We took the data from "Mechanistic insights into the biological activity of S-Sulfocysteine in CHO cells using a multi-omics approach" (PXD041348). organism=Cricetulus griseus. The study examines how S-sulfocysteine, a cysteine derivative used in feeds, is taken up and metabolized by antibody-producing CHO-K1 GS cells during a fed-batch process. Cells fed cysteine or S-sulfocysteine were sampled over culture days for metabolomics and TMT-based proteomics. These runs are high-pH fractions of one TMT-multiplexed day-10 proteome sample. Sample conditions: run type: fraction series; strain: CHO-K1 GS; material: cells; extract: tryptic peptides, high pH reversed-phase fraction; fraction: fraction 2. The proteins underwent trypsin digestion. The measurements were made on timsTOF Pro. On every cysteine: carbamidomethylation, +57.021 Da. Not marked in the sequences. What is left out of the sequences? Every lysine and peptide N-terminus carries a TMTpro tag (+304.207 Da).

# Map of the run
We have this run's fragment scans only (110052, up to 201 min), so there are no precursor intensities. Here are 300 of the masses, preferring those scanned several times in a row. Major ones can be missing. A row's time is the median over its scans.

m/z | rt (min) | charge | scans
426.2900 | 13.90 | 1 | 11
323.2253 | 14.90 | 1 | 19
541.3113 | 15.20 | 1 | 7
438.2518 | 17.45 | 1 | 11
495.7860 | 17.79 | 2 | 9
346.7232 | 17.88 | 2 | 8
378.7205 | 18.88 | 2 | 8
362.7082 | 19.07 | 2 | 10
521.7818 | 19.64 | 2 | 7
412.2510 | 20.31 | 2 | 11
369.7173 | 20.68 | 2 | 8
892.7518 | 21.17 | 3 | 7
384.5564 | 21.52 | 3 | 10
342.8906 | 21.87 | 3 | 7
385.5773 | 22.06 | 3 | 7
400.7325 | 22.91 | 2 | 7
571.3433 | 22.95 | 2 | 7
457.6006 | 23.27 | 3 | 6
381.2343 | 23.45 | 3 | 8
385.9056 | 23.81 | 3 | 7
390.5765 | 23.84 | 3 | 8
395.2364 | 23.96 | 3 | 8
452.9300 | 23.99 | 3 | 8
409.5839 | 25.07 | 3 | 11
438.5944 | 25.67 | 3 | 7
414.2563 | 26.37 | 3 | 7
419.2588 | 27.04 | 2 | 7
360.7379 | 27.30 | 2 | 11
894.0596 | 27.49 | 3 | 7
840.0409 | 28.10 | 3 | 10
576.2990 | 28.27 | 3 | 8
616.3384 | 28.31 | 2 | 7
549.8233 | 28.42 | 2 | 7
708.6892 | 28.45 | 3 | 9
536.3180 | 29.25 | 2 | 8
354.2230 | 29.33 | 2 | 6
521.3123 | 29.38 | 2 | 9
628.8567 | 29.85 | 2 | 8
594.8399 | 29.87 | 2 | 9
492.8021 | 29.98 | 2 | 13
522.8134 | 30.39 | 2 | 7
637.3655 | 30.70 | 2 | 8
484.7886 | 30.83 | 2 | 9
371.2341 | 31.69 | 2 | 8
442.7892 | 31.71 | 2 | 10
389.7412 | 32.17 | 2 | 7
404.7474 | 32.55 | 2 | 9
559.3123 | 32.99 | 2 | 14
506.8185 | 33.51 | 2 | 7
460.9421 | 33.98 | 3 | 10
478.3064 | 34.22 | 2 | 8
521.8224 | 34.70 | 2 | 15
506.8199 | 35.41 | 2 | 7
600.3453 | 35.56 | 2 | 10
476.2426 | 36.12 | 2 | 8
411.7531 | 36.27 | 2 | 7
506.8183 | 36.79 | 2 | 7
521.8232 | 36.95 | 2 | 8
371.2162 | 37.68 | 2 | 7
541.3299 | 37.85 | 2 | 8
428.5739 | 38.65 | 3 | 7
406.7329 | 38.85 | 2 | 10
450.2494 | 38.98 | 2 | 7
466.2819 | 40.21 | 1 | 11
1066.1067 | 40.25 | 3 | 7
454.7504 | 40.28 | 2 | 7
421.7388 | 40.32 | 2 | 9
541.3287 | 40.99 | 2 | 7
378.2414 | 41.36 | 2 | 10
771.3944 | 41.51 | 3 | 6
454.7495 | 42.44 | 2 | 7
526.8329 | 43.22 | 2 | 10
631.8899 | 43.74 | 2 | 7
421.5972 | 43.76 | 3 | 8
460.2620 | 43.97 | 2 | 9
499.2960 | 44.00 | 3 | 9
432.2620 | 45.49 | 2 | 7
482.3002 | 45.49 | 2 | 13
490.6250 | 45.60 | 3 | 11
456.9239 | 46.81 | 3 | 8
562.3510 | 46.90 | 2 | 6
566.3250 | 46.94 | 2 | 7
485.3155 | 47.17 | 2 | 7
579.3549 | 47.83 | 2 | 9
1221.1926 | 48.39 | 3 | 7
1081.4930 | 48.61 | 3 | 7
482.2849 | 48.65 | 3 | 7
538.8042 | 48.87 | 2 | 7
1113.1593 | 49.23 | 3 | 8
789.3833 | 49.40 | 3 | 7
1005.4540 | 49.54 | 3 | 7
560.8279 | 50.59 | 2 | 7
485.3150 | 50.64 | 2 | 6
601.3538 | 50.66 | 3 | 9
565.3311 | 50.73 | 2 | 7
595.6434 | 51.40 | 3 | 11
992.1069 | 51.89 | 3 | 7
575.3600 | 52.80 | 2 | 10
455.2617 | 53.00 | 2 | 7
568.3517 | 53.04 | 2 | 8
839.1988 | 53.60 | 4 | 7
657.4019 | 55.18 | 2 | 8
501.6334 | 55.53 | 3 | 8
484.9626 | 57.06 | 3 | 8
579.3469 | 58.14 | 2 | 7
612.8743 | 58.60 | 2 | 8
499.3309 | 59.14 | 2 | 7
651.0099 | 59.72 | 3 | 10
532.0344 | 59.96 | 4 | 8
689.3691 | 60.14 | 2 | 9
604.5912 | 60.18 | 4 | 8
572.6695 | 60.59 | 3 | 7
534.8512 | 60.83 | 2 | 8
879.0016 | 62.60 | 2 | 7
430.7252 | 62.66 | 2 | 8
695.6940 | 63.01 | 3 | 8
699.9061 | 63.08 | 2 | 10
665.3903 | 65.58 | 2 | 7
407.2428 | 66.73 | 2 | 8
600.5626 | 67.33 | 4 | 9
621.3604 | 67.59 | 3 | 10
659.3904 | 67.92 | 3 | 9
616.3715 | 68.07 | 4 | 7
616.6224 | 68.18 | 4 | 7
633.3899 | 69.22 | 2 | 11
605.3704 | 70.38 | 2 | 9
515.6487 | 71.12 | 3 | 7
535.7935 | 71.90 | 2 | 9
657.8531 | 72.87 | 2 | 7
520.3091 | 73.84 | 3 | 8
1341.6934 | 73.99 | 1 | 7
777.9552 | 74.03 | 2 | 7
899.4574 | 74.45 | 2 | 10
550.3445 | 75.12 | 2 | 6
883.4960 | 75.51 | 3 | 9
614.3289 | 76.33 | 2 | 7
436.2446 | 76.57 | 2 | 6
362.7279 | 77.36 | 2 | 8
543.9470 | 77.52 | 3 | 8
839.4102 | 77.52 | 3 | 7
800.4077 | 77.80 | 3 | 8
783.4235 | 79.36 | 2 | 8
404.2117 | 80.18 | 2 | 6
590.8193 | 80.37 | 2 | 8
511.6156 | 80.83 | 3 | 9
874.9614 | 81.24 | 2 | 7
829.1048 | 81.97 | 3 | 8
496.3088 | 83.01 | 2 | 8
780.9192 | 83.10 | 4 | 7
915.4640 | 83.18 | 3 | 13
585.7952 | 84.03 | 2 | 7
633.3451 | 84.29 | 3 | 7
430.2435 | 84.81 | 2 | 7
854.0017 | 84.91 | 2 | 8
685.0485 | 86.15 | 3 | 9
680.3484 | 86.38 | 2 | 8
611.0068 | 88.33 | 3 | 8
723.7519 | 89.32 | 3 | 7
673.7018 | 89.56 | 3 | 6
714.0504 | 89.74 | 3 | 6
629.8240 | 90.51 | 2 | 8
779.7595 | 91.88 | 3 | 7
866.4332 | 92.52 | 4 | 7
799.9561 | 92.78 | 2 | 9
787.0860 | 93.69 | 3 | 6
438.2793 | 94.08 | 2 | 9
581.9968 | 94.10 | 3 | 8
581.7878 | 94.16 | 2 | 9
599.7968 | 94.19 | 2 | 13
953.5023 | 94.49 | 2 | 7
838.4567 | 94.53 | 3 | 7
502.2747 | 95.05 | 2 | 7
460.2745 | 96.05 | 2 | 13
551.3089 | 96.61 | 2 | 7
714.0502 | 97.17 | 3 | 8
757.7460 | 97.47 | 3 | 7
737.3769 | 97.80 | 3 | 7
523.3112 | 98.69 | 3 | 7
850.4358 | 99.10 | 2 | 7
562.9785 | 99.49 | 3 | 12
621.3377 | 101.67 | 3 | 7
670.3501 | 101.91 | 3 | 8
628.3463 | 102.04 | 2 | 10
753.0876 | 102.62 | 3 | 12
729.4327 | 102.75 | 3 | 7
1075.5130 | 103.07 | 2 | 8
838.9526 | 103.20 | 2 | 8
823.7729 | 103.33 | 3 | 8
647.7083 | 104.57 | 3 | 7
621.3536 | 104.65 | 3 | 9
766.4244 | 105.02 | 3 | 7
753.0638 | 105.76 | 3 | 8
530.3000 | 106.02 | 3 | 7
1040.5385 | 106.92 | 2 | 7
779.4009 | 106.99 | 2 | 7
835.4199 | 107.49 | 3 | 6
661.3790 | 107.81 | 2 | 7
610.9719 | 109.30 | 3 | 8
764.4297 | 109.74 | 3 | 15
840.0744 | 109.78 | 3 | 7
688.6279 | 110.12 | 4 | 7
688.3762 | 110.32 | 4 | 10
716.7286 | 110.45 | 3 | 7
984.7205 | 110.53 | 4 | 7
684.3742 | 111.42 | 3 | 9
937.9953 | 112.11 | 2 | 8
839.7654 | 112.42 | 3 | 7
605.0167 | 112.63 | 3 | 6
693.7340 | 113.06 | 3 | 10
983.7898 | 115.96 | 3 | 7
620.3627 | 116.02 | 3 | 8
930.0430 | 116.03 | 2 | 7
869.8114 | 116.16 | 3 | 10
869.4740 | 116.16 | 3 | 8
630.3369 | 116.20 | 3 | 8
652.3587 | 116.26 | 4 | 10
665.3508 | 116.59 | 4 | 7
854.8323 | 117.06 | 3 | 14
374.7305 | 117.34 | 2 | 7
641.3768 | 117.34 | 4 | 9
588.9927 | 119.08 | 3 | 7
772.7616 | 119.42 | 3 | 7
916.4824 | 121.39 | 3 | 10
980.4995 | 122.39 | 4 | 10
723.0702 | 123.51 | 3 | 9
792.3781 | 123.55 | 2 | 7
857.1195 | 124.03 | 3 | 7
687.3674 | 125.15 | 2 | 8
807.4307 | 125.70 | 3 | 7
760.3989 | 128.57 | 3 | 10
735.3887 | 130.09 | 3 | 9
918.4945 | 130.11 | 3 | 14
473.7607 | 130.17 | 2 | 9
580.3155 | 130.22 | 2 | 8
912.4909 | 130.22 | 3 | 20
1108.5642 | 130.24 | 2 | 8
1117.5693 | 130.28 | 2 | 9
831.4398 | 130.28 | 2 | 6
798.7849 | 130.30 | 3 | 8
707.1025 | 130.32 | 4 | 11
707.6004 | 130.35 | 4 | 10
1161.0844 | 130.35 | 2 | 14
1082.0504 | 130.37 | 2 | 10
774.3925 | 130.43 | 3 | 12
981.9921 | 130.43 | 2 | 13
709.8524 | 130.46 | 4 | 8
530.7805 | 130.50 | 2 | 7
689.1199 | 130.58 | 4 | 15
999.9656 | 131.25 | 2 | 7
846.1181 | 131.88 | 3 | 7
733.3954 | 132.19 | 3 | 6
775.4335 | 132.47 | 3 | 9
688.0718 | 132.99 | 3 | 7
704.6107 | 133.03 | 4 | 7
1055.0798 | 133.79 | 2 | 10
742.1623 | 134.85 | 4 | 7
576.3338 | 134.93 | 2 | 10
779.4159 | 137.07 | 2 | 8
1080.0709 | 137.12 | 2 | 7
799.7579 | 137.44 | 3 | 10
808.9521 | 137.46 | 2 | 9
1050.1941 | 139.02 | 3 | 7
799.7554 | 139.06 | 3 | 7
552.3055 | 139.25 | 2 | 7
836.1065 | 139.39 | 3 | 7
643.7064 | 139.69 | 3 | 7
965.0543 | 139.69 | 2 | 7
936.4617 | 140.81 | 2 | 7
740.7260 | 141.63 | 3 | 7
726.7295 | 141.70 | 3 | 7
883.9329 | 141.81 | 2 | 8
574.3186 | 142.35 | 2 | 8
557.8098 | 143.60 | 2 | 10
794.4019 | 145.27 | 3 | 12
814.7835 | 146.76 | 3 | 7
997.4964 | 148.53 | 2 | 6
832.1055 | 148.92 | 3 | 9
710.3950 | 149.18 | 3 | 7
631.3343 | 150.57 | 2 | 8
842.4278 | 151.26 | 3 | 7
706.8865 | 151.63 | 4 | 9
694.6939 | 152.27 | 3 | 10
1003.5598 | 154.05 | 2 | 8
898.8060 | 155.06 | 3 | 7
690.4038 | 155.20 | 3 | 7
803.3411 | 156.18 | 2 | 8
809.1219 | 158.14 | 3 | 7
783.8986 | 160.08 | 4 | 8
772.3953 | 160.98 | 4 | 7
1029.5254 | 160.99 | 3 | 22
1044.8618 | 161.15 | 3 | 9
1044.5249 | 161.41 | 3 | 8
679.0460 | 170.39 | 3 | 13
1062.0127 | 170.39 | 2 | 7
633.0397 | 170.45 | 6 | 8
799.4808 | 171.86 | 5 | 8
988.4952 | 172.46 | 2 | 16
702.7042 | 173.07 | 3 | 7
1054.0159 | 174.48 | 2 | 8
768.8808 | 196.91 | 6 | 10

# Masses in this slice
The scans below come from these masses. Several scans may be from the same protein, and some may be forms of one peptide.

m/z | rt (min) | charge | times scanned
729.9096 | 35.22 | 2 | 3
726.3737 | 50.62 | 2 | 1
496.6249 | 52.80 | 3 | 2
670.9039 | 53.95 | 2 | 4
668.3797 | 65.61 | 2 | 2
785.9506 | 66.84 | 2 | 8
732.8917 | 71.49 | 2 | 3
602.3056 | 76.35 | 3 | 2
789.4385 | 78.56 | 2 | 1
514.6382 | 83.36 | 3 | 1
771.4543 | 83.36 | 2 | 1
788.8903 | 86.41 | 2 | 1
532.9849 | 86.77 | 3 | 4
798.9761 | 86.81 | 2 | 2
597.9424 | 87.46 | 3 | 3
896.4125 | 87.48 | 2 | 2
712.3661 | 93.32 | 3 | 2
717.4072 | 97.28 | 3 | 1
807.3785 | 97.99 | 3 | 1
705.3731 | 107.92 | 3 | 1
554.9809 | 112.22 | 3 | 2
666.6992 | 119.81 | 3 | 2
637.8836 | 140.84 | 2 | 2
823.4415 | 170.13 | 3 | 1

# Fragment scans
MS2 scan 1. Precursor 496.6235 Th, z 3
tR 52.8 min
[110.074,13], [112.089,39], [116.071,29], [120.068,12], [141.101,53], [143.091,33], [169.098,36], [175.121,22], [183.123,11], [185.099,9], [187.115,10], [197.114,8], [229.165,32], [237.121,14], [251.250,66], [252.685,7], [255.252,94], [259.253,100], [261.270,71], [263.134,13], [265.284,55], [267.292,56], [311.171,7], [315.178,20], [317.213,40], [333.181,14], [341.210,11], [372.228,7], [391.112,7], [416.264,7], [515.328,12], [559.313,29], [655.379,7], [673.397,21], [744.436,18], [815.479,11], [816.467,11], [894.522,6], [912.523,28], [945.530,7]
ID: RDPAAASVAAVR
Est. probability: 0.99
Alternative assignments: none
Protein: Ubiquitin-conjugating enzyme E2 C (Ube2c, A0A3L7HCU2)
Annotated peaks: y1 (175.121) | y4 (416.264) | y5 (515.328) | y10 (912.523) | b3 (673.397) | b4 (744.436) | b5 (815.479) | y10-H2O (894.522) | b2-NH3 (559.313) | b3-H2O (655.379) | R-NH3 immonium (112.089)

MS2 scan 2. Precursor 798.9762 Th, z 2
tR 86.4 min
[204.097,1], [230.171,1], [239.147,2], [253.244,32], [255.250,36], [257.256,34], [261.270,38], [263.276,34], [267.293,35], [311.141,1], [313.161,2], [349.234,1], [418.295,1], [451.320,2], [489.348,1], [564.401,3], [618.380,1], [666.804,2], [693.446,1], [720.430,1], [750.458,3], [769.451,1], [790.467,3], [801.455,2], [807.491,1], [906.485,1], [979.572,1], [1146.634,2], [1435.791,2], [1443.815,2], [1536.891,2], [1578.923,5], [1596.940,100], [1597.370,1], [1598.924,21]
ID: LAETQGELK
Est. probability: 0.90
Alternative assignments: none
Protein: Small kinetochore-associated protein (Knstrn, A0A9J7G673)
Annotated peaks: y1 (451.320) | y2 (564.401) | y3 (693.446) | y4 (750.458) | y6 (979.572) | b1 (418.295) | b3 (618.380) | b8 (1146.634) | prec-NH3^2 (790.467) | prec (1596.940)

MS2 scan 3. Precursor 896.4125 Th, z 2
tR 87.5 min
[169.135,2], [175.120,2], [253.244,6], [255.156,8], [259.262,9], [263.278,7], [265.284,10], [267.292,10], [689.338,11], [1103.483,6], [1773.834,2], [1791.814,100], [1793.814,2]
ID: CYSCLDPVASCR
Est. probability: 0.60
Alternative assignments: none
Protein: MAC-inhibitory protein (Cd59, A0A9J7H2U5), if the peptide is right
Annotated peaks: y1 (175.120) | y6 (689.338) | b6 (1103.483) | prec (1791.814)

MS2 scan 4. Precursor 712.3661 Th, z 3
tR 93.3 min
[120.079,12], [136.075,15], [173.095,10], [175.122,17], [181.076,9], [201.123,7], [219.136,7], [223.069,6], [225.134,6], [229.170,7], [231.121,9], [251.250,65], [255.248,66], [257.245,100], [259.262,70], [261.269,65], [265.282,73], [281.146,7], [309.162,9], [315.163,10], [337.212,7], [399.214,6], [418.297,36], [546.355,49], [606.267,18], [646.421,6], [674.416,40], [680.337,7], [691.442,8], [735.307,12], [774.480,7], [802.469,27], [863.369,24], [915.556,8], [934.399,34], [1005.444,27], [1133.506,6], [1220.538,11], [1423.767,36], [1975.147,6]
ID: LQQQLSQAAQECAAER
Est. probability: 0.99
Alternative assignments: none
Protein: Early endosome antigen 1 (LOC100758601, A0A8C2LK40)
Annotated peaks: y1 (175.122) | y5 (606.267) | y6 (735.307) | y7 (863.369) | y8 (934.399) | y9 (1005.444) | y10 (1133.506) | y11 (1220.538) | b1 (418.297) | b2 (546.355) | b3 (674.416) | b4 (802.469) | b5 (915.556) | a3 (646.421) | a4 (774.480)

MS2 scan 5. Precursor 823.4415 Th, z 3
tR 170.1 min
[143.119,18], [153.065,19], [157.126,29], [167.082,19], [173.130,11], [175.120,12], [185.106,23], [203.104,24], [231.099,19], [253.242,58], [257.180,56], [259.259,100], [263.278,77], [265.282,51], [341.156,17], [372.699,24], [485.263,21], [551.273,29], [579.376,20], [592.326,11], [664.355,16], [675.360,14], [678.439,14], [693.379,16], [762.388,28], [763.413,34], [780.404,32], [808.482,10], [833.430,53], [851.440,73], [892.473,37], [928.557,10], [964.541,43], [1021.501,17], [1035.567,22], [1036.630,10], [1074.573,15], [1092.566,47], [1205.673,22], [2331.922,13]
ID: SEATSALAGLLEEEVLSTTSR
Est. probability: 0.99
Alternative assignments: none
Protein: WD repeat-containing protein 35 (A0A8C2LLH4)
Annotated peaks: y1 (175.120) | y5 (551.273) | y6 (664.355) | y8 (892.473) | y9 (1021.501) | b3 (592.326) | b4 (693.379) | b5 (780.404) | b6 (851.440) | b7 (964.541) | b8 (1035.567) | b9 (1092.566) | b10 (1205.673) | b4-H2O (675.360) | b5-H2O (762.388) | b6-H2O (833.430) | b9-H2O (1074.573) | int TT (203.104) | int LLEE (485.263)

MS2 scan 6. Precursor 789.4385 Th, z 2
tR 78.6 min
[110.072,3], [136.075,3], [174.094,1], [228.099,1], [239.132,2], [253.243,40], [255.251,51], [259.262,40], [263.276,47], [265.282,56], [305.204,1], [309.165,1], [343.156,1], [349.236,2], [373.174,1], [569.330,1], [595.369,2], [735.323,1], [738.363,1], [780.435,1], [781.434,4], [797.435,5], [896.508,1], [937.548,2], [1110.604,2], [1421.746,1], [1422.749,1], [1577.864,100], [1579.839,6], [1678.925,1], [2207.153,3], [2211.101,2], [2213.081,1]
ID: unknown

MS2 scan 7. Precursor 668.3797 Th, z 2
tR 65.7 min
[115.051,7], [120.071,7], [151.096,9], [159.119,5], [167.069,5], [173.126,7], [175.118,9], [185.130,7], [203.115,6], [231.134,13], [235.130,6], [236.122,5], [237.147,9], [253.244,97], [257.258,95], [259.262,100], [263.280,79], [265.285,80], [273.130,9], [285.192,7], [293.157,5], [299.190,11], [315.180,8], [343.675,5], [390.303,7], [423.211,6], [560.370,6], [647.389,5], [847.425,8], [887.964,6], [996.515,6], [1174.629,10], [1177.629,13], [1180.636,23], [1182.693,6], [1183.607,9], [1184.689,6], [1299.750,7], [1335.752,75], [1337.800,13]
ID: LAASEGSLQR
Est. probability: 0.90
Alternative assignments: none
Protein: Early endosome antigen 1 (LOC100758601, A0A8C2LK40)
Annotated peaks: y1 (175.118) | y8 (847.425) | b3 (560.370) | a1 (390.303) | prec (1335.752)

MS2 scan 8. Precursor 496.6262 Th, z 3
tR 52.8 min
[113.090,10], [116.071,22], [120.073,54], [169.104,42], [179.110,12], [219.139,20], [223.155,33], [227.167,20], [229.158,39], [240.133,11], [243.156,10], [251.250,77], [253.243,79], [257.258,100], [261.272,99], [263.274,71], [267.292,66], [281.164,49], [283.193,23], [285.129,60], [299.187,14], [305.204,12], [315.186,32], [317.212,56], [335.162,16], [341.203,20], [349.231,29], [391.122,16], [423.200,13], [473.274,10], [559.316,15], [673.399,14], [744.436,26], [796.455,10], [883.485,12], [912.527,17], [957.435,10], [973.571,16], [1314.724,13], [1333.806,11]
The same precursor as scan 1 and at about the same time. Recurring here: scan 1's b3, b4 and y10.
ID: RDPAAASVAAVR
Est. probability: 0.60
Alternative assignments: none
Protein: Ubiquitin-conjugating enzyme E2 C (Ube2c, A0A3L7HCU2), if the peptide is right
Annotated peaks: y10 (912.527) | b3 (673.399) | b4 (744.436) | b2-NH3 (559.316)

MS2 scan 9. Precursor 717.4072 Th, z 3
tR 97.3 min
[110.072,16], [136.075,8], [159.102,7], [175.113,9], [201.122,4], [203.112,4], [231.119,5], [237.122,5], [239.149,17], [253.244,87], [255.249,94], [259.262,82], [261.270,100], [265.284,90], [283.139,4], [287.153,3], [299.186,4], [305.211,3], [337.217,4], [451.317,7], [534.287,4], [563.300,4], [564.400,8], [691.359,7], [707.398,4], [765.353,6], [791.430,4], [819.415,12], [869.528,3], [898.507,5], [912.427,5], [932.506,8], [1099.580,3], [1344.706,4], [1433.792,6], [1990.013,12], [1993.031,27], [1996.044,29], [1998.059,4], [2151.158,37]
ID: EEQQLQGNINQLK
Est. probability: 0.90
Alternative assignments: none
Protein: Early endosome antigen 1 (LOC100758601, A0A8C2LK40)
Annotated peaks: y1 (451.317) | y2 (564.400) | b2 (563.300) | b3 (691.359) | b4 (819.415) | b5 (932.506) | b9 (1344.706) | b7-H2O (1099.580)

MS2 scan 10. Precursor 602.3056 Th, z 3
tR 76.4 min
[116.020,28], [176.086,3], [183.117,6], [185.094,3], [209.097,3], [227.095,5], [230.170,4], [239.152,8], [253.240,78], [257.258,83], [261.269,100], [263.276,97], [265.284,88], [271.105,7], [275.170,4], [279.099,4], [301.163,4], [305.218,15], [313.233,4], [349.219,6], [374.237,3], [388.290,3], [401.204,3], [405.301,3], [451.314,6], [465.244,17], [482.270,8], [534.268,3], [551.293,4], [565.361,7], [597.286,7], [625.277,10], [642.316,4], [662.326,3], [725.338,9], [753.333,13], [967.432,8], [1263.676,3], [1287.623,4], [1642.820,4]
ID: CCQVDLCNK
Est. probability: 0.90
Alternative assignments: none
Protein: MAC-inhibitory protein (Cd59, A0A9J7H2U5)
Annotated peaks: y1 (451.314) | y2 (565.361) | b1 (465.244) | b2 (625.277) | b3 (753.333) | b5 (967.432) | y8-NH3^2 (662.326) | a2 (597.286) | a3 (725.338)

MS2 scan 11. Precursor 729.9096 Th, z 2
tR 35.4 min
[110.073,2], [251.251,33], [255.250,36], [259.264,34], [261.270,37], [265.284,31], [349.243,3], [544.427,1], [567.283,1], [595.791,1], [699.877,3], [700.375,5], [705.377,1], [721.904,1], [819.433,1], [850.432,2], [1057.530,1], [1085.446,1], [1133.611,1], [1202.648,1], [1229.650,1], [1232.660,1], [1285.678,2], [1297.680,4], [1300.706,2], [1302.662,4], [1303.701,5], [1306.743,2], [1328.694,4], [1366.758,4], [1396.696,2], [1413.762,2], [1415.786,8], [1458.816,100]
ID: unknown

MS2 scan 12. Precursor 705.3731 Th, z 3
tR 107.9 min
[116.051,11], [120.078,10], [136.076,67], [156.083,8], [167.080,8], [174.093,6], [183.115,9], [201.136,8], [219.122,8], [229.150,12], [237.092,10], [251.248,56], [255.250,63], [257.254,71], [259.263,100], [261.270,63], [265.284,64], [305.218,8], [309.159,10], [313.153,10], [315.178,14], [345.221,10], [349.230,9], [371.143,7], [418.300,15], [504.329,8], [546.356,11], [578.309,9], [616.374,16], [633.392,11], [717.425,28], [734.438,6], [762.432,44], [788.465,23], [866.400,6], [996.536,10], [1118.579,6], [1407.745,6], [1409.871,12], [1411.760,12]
ID: LQSEYANSEATISQLR
Est. probability: 0.99
Alternative assignments: none
Protein: Early endosome antigen 1 (LOC100758601, A0A8C2LK40)
Annotated peaks: y5 (616.374) | y6 (717.425) | y7 (788.465) | y10 (1118.579) | b1 (418.300) | b2 (546.356) | b3 (633.392) | b4 (762.432) | b6 (996.536) | a4 (734.438) | Y immonium (136.076)

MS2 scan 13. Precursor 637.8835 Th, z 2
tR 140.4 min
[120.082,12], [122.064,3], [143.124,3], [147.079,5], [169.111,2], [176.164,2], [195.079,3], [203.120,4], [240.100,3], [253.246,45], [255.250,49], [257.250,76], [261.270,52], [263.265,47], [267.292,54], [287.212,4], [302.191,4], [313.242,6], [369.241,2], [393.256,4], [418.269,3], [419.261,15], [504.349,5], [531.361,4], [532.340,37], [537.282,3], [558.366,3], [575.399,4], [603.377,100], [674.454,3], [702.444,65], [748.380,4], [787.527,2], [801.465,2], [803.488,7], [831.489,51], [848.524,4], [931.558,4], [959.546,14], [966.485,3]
ID: NLAVEQLAL
Est. probability: 0.98
Alternative assignments: none
Protein: Large ribosomal subunit protein mL44 (Mrpl44, A0A9J7FBV4)
Annotated peaks: b1 (419.261) | b2 (532.340) | b3 (603.377) | b4 (702.444) | b5 (831.489) | b6 (959.546) | a2 (504.349) | a4 (674.454) | a5 (803.488)

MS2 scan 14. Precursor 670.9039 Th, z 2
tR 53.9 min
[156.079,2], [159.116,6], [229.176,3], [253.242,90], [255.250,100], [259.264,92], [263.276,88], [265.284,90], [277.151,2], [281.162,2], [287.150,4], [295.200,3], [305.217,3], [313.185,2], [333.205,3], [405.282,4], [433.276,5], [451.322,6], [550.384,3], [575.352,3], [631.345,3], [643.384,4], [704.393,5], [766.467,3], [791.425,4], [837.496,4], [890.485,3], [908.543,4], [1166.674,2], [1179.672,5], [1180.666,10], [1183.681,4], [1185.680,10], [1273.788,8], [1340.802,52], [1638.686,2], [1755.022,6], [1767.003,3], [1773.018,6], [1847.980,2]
ID: QAAESVK
Est. probability: 0.90
Alternative assignments: none
Protein: Transcription elongation factor A protein 1 (I79_013985, G3HSY5)
Annotated peaks: y1 (451.322) | y2 (550.384) | y4 (766.467) | y5 (837.496) | y6 (908.543) | b1 (433.276) | b3 (575.352) | b4 (704.393) | b5 (791.425) | b6 (890.485) | a1 (405.282) | prec (1340.802) | cleaved tag (305.217)

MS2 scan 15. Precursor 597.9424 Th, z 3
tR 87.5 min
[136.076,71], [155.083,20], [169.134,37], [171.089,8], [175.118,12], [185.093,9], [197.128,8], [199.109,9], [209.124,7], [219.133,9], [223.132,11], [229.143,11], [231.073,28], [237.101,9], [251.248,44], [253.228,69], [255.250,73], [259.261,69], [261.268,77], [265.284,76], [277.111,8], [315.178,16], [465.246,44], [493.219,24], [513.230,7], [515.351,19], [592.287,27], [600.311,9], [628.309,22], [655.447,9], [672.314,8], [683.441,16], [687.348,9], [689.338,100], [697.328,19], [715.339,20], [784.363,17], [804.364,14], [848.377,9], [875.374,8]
ID: CYSCLDPVASCR
Est. probability: 0.99
Alternative assignments: none
Protein: MAC-inhibitory protein (Cd59, A0A9J7H2U5)
Annotated peaks: y1 (175.118) | y4 (493.219) | y5 (592.287) | y6 (689.338) | y7 (804.364) | b1 (465.246) | b2 (628.309) | b3 (715.339) | b4 (875.374) | y6-NH3 (672.314) | b3-H2O (697.328) | a2 (600.311) | a3 (687.348) | Y immonium (136.076)

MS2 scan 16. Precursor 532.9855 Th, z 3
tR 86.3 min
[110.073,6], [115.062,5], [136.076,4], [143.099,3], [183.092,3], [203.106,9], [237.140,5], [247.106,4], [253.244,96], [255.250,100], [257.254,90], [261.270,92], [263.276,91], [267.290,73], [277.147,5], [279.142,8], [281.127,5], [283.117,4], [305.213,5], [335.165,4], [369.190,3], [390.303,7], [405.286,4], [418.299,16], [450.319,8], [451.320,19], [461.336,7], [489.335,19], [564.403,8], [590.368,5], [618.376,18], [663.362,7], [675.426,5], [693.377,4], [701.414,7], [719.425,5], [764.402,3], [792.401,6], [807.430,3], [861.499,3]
Same neutral mass as scan 2, in a different charge state and at about the same time. The peaks in common include that scan's b1, b3, y1 and y2.
ID: LAETQGELK
Est. probability: 0.90
Alternative assignments: none
Protein: Small kinetochore-associated protein (Knstrn, A0A9J7G673)
Annotated peaks: y1 (451.320) | y2 (564.403) | b1 (418.299) | b2 (489.335) | b3 (618.376) | b4 (719.425) | y5-NH3 (861.499) | b4-H2O (701.414) | a1 (390.303) | a2 (461.336) | cleaved tag (305.213)

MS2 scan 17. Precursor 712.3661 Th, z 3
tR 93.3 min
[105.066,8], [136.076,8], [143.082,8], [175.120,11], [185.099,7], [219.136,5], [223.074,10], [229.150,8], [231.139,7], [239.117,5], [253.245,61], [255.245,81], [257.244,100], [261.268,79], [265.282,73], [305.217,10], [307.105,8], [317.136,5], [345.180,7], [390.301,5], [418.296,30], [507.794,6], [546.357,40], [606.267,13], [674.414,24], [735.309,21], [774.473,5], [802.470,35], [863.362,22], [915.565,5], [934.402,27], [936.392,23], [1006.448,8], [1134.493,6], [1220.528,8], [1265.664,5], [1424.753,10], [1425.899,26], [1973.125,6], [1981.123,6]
The same precursor as scan 4 and at about the same time. The peaks in common include that scan's b4, b5, y1, y5, y6, y7, y8 and y11.
ID: LQQQLSQAAQECAAER
Est. probability: 0.99
Alternative assignments: none
Protein: Early endosome antigen 1 (LOC100758601, A0A8C2LK40)
Annotated peaks: y1 (175.120) | y5 (606.267) | y6 (735.309) | y7 (863.362) | y8 (934.402) | y11 (1220.528) | b1 (418.296) | b2 (546.357) | b3 (674.414) | b4 (802.470) | b5 (915.565) | a1 (390.301) | a4 (774.473)

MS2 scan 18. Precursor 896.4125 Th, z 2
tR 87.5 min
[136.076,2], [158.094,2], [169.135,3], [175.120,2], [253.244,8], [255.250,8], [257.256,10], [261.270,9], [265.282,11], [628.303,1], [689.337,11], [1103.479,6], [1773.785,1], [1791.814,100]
Same neutral mass as scan 15, in a different charge state and at about the same time. Recurring here: that scan's b2, y1 and y6.
ID: CYSCLDPVASCR
Est. probability: 0.90
Alternative assignments: none
Protein: MAC-inhibitory protein (Cd59, A0A9J7H2U5)
Annotated peaks: y1 (175.120) | y6 (689.337) | b2 (628.303) | b6 (1103.479) | y1-NH3 (158.094) | prec (1791.814) | Y immonium (136.076)

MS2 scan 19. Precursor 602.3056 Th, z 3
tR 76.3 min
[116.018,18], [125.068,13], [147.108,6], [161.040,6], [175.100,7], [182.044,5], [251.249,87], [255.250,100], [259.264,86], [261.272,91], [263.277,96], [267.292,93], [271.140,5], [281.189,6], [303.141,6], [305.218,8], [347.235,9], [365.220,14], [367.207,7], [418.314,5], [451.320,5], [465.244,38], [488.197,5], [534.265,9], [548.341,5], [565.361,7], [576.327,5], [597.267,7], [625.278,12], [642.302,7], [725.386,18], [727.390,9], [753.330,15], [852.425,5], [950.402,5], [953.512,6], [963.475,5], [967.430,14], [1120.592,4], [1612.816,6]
The same precursor as scan 10 and at about the same time. Shared peaks include that scan's b1, b2, b3, b5, y1 and y2.
ID: CCQVDLCNK
Est. probability: 0.90
Alternative assignments: none
Protein: MAC-inhibitory protein (Cd59, A0A9J7H2U5)
Annotated peaks: y1 (451.320) | y2 (565.361) | y3 (725.386) | y5 (953.512) | b1 (465.244) | b2 (625.278) | b3 (753.330) | b5 (967.430) | y2-NH3 (548.341) | b5-NH3 (950.402)

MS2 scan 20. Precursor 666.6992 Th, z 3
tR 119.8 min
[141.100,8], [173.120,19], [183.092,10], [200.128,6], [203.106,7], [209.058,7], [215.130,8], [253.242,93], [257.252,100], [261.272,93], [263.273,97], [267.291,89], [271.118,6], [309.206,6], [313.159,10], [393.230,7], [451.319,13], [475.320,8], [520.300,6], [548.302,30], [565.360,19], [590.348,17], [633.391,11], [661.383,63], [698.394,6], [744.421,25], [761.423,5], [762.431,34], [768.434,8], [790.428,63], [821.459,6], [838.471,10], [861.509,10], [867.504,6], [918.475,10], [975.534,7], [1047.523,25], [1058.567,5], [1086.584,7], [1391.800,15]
ID: ENLEQEIAAMNK
Est. probability: 0.99
Alternative assignments: none
Protein: Mitofusin-2 (Mfn2, G3IIE6)
Annotated peaks: y1 (451.319) | y2 (565.360) | y5 (838.471) | b2 (548.302) | b3 (661.383) | b4 (790.428) | b5 (918.475) | b6 (1047.523) | y5-NH3 (821.459) | a2 (520.300) | a3 (633.391) | a4 (762.431)

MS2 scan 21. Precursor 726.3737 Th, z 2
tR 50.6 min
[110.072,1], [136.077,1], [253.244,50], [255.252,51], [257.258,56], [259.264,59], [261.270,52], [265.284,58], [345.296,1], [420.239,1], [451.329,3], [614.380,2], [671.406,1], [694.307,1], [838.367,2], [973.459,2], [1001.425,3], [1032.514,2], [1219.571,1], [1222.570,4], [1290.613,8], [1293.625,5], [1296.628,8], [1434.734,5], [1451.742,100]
ID: DGGCSGYK
Est. probability: 0.90
Alternative assignments: none
Protein: Conserved oligomeric Golgi complex subunit 3 (I79_006527, G3H830)
Annotated peaks: y2 (614.380) | y3 (671.406) | y7 (1032.514) | b1 (420.239) | b4 (694.307) | b6 (838.367) | b7 (1001.425) | prec (1451.742) | Y immonium (136.077)

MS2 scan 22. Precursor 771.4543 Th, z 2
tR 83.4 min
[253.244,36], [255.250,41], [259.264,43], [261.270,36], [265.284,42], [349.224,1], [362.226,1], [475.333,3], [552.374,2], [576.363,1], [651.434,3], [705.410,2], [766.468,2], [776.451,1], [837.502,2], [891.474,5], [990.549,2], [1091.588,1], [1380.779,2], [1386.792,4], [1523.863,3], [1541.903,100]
ID: GLTEADVTK
Est. probability: 0.90
Alternative assignments: none
Protein: 1-acyl-sn-glycerol-3-phosphate acyltransferase (Agpat2, A0A8C2M3I0)
Annotated peaks: y2 (552.374) | y3 (651.434) | y4 (766.468) | y5 (837.502) | b3 (576.363) | b4 (705.410) | b5 (776.451) | b6 (891.474) | b7 (990.549) | b8 (1091.588) | prec (1541.903)

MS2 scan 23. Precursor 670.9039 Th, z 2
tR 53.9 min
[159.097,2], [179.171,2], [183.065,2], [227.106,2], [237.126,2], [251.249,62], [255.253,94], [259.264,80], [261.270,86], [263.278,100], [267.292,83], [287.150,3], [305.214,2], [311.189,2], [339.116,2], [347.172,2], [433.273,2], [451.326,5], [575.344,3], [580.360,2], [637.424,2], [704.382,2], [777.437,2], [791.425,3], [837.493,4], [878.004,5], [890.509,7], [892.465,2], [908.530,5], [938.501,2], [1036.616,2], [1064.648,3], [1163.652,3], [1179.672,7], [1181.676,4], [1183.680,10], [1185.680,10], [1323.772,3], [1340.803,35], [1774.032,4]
Same precursor as scan 14 and at about the same time. Shared peaks include scan 14's b1, b3, b4, b5, y1, y5 and y6.
ID: QAAESVK
Est. probability: 0.90
Alternative assignments: none
Protein: Transcription elongation factor A protein 1 (I79_013985, G3HSY5)
Annotated peaks: y1 (451.326) | y3 (637.424) | y5 (837.493) | y6 (908.530) | b1 (433.273) | b3 (575.344) | b4 (704.382) | b5 (791.425) | y6-H2O (890.509) | prec (1340.803) | cleaved tag (305.214)

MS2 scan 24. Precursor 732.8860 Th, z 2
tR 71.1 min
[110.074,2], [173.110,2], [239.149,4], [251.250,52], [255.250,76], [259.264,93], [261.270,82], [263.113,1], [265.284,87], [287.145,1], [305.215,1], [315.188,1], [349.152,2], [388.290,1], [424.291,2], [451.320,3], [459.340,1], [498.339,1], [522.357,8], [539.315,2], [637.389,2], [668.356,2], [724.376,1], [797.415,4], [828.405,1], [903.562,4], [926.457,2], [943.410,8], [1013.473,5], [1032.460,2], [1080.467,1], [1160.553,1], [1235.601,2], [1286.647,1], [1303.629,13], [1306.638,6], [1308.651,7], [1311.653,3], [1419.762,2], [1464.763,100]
ID: FSECDAK
Est. probability: 0.90
Alternative assignments: none
Protein: MAC-inhibitory protein (Cd59, A0A9J7H2U5)
Annotated peaks: y1 (451.320) | y2 (522.357) | y3 (637.389) | y4 (797.415) | y5 (926.457) | b2 (539.315) | b3 (668.356) | b5 (943.410) | a1 (424.291) | prec-NH3^2 (724.376) | prec (1464.763) | cleaved tag (305.215)

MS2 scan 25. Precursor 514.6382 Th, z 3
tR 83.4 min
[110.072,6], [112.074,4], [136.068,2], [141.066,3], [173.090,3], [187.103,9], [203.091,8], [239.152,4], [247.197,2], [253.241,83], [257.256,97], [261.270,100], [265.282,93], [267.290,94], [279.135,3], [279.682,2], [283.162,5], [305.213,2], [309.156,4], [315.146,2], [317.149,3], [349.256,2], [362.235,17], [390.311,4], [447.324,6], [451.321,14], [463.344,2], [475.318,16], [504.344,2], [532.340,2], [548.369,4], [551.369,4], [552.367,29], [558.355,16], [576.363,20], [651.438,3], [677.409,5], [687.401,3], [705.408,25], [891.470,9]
Same neutral mass as scan 22, in a different charge state and at about the same time. Recurring here: that scan's b3, b4, b6, y2 and y3.
ID: GLTEADVTK
Est. probability: 0.99
Alternative assignments: none
Protein: 1-acyl-sn-glycerol-3-phosphate acyltransferase (Agpat2, A0A8C2M3I0)
Annotated peaks: y1 (451.321) | y2 (552.367) | y3 (651.438) | b1 (362.235) | b2 (475.318) | b3 (576.363) | b4 (705.408) | b6 (891.470) | b3-H2O (558.355) | b4-H2O (687.401) | a2 (447.324) | a3 (548.369) | a4 (677.409) | cleaved tag (305.213)

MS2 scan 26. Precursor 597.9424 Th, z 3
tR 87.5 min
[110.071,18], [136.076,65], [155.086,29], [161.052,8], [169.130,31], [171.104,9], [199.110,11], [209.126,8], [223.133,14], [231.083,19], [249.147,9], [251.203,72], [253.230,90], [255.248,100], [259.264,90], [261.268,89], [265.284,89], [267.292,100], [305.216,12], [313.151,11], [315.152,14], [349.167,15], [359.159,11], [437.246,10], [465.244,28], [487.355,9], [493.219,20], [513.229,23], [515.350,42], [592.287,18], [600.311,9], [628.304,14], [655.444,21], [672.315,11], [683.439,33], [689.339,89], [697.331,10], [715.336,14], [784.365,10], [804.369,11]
Same precursor as scan 15 and at about the same time. The peaks in common include that scan's b1, b2, b3, y4, y5, y6 and y7.
ID: CYSCLDPVASCR
Est. probability: 0.99
Alternative assignments: none
Protein: MAC-inhibitory protein (Cd59, A0A9J7H2U5)
Annotated peaks: y4 (493.219) | y5 (592.287) | y6 (689.339) | y7 (804.369) | b1 (465.244) | b2 (628.304) | b3 (715.336) | y6-NH3 (672.315) | b3-H2O (697.331) | a1 (437.246) | a2 (600.311) | Y immonium (136.076) | cleaved tag (305.216)

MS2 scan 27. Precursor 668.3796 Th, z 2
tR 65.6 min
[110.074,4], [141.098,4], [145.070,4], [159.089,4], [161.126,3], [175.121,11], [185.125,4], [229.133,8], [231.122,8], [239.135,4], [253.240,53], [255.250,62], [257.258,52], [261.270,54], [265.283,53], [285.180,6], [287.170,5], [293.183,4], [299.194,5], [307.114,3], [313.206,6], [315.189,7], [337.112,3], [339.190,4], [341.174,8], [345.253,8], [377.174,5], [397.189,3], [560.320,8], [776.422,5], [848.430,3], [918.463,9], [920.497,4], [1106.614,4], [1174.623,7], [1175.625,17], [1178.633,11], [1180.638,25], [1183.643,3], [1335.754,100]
ID: LAASEGSLQR
Est. probability: 0.90
Alternative assignments: none
Protein: Early endosome antigen 1 (LOC100758601, A0A8C2LK40)
Annotated peaks: y1 (175.121) | y5 (560.320) | y9 (918.463) | b7 (920.497) | prec (1335.754)

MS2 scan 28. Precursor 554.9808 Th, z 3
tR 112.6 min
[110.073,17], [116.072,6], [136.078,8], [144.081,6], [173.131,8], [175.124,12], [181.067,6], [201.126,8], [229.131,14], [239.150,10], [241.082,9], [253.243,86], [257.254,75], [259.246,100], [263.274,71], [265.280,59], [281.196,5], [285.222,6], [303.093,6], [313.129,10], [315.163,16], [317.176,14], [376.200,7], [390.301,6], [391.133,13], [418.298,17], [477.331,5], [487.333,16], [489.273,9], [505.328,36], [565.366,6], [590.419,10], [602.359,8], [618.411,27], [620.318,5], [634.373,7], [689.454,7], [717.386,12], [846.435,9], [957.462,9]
ID: LSLAQEDLISNR
Est. probability: 0.99
Alternative assignments: none
Protein: Early endosome antigen 1 (LOC100758601, A0A8C2LK40)
Annotated peaks: y3 (376.200) | y4 (489.273) | y5 (602.359) | y6 (717.386) | y7 (846.435) | b1 (418.298) | b2 (505.328) | b3 (618.411) | b4 (689.454) | y8-NH3 (957.462) | a1 (390.301) | a2 (477.331) | a3 (590.419) | int ISN (315.163)

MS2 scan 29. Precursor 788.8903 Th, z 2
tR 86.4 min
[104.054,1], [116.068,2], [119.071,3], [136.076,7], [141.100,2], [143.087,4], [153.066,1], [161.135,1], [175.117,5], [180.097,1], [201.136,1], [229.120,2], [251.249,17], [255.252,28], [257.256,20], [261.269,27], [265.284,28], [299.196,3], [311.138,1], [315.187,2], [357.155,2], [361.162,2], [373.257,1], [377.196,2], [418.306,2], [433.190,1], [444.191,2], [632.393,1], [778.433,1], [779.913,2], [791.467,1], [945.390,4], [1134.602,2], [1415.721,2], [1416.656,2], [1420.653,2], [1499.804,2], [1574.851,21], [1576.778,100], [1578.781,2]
ID: LVDTCYQSMR
Est. probability: 0.90
Alternative assignments: none
Protein: 1-acyl-sn-glycerol-3-phosphate acyltransferase (Agpat2, A0A8C2M3I0)
Annotated peaks: y1 (175.117) | y7 (945.390) | b1 (418.306) | b3 (632.393) | prec (1576.778) | M immonium (104.054) | Y immonium (136.076)

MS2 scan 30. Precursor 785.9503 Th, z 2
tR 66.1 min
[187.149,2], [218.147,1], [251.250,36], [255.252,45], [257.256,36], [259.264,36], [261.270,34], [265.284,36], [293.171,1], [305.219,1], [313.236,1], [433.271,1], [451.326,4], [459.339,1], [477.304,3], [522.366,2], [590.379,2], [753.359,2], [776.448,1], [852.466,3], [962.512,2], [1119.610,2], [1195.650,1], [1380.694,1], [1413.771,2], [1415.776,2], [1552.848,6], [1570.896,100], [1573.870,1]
ID: ATLEQDSAK
Est. probability: 0.90
Alternative assignments: none
Protein: Early endosome antigen 1 (LOC100758601, A0A8C2LK40)
Annotated peaks: y1 (451.326) | y2 (522.366) | y5 (852.466) | y8 (1195.650) | b2 (477.304) | b3 (590.379) | b6 (962.512) | prec (1570.896)

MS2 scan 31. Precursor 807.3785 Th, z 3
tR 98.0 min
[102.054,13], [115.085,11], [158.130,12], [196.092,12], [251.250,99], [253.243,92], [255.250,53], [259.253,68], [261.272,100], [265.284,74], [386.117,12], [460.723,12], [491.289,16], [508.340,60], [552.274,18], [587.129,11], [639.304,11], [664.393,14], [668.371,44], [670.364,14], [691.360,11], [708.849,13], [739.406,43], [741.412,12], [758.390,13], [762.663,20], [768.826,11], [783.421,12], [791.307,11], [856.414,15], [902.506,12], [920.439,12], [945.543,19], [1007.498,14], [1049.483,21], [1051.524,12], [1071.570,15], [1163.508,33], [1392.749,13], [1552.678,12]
ID: WAEDNEVQNCMACGK
Est. probability: 0.99
Alternative assignments: none
Protein: Early endosome antigen 1 (LOC100758601, A0A8C2LK40)
Annotated peaks: y2 (508.340) | y3 (668.371) | y4 (739.406) | b1 (491.289) | b5 (920.439) | b6 (1049.483) | E immonium (102.054)

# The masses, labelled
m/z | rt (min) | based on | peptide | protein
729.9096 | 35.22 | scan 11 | unknown | -
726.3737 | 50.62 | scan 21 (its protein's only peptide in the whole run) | DGGCSGYK | Conserved oligomeric Golgi complex subunit 3 (G3H830) (rests on one peptide)
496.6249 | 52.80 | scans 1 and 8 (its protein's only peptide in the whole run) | RDPAAASVAAVR | Ube2c (rests on one peptide)
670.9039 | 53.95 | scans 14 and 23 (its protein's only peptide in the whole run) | QAAESVK | Transcription elongation factor A protein 1 (G3HSY5) (rests on one peptide)
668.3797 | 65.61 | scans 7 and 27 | LAASEGSLQR | Early endosome antigen 1 (A0A8C2LK40)
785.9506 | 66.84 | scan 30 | ATLEQDSAK | Early endosome antigen 1 (A0A8C2LK40)
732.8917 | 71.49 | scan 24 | FSECDAK | Cd59
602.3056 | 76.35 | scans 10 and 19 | CCQVDLCNK | Cd59
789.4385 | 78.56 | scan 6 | unknown | -
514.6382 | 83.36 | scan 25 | GLTEADVTK | Agpat2
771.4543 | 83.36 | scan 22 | GLTEADVTK | Agpat2
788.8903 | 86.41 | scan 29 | LVDTCYQSMR | Agpat2
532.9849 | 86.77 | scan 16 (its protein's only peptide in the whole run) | LAETQGELK | Knstrn (rests on one peptide)
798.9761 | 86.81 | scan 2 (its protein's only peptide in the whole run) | LAETQGELK | Knstrn (rests on one peptide)
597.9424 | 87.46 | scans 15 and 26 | CYSCLDPVASCR | Cd59
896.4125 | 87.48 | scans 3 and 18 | CYSCLDPVASCR | Cd59
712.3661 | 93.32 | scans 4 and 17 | LQQQLSQAAQECAAER | Early endosome antigen 1 (A0A8C2LK40)
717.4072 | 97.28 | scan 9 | EEQQLQGNINQLK | Early endosome antigen 1 (A0A8C2LK40)
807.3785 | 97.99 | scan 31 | WAEDNEVQNCMACGK | Early endosome antigen 1 (A0A8C2LK40)
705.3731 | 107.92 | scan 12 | LQSEYANSEATISQLR | Early endosome antigen 1 (A0A8C2LK40)
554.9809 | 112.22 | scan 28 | LSLAQEDLISNR | Early endosome antigen 1 (A0A8C2LK40)
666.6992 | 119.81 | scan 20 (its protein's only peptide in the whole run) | ENLEQEIAAMNK | Mfn2 (rests on one peptide)
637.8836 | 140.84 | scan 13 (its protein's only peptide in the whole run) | NLAVEQLAL | Mrpl44 (rests on one peptide)
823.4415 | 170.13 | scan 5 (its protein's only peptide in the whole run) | SEATSALAGLLEEEVLSTTSR | WD repeat-containing protein 35 (A0A8C2LLH4) (rests on one peptide)

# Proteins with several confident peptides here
- Scans 4, 7, 9, 12, 17, 27, 28, 30 and 31: 7 peptides of Early endosome antigen 1 (LOC100758601, A0A8C2LK40). These scans cover residues 258-273, 353-362, 953-965, 996-1011, 1056-1067, 1085-1093 and 1349-1363 of its 1411 residues.
- Scans 10, 15, 18, 19, 24 and 26: 3 peptides of MAC-inhibitory protein (Cd59, A0A9J7H2U5). These scans cover residues 26-37, 65-71 and 86-94 of its 134 residues. Scan 3 may belong here too.
- Scans 22, 25 and 29: 2 peptides of 1-acyl-sn-glycerol-3-phosphate acyltransferase (Agpat2, A0A8C2M3I0). These scans cover residues 235-253 of its 278 residues.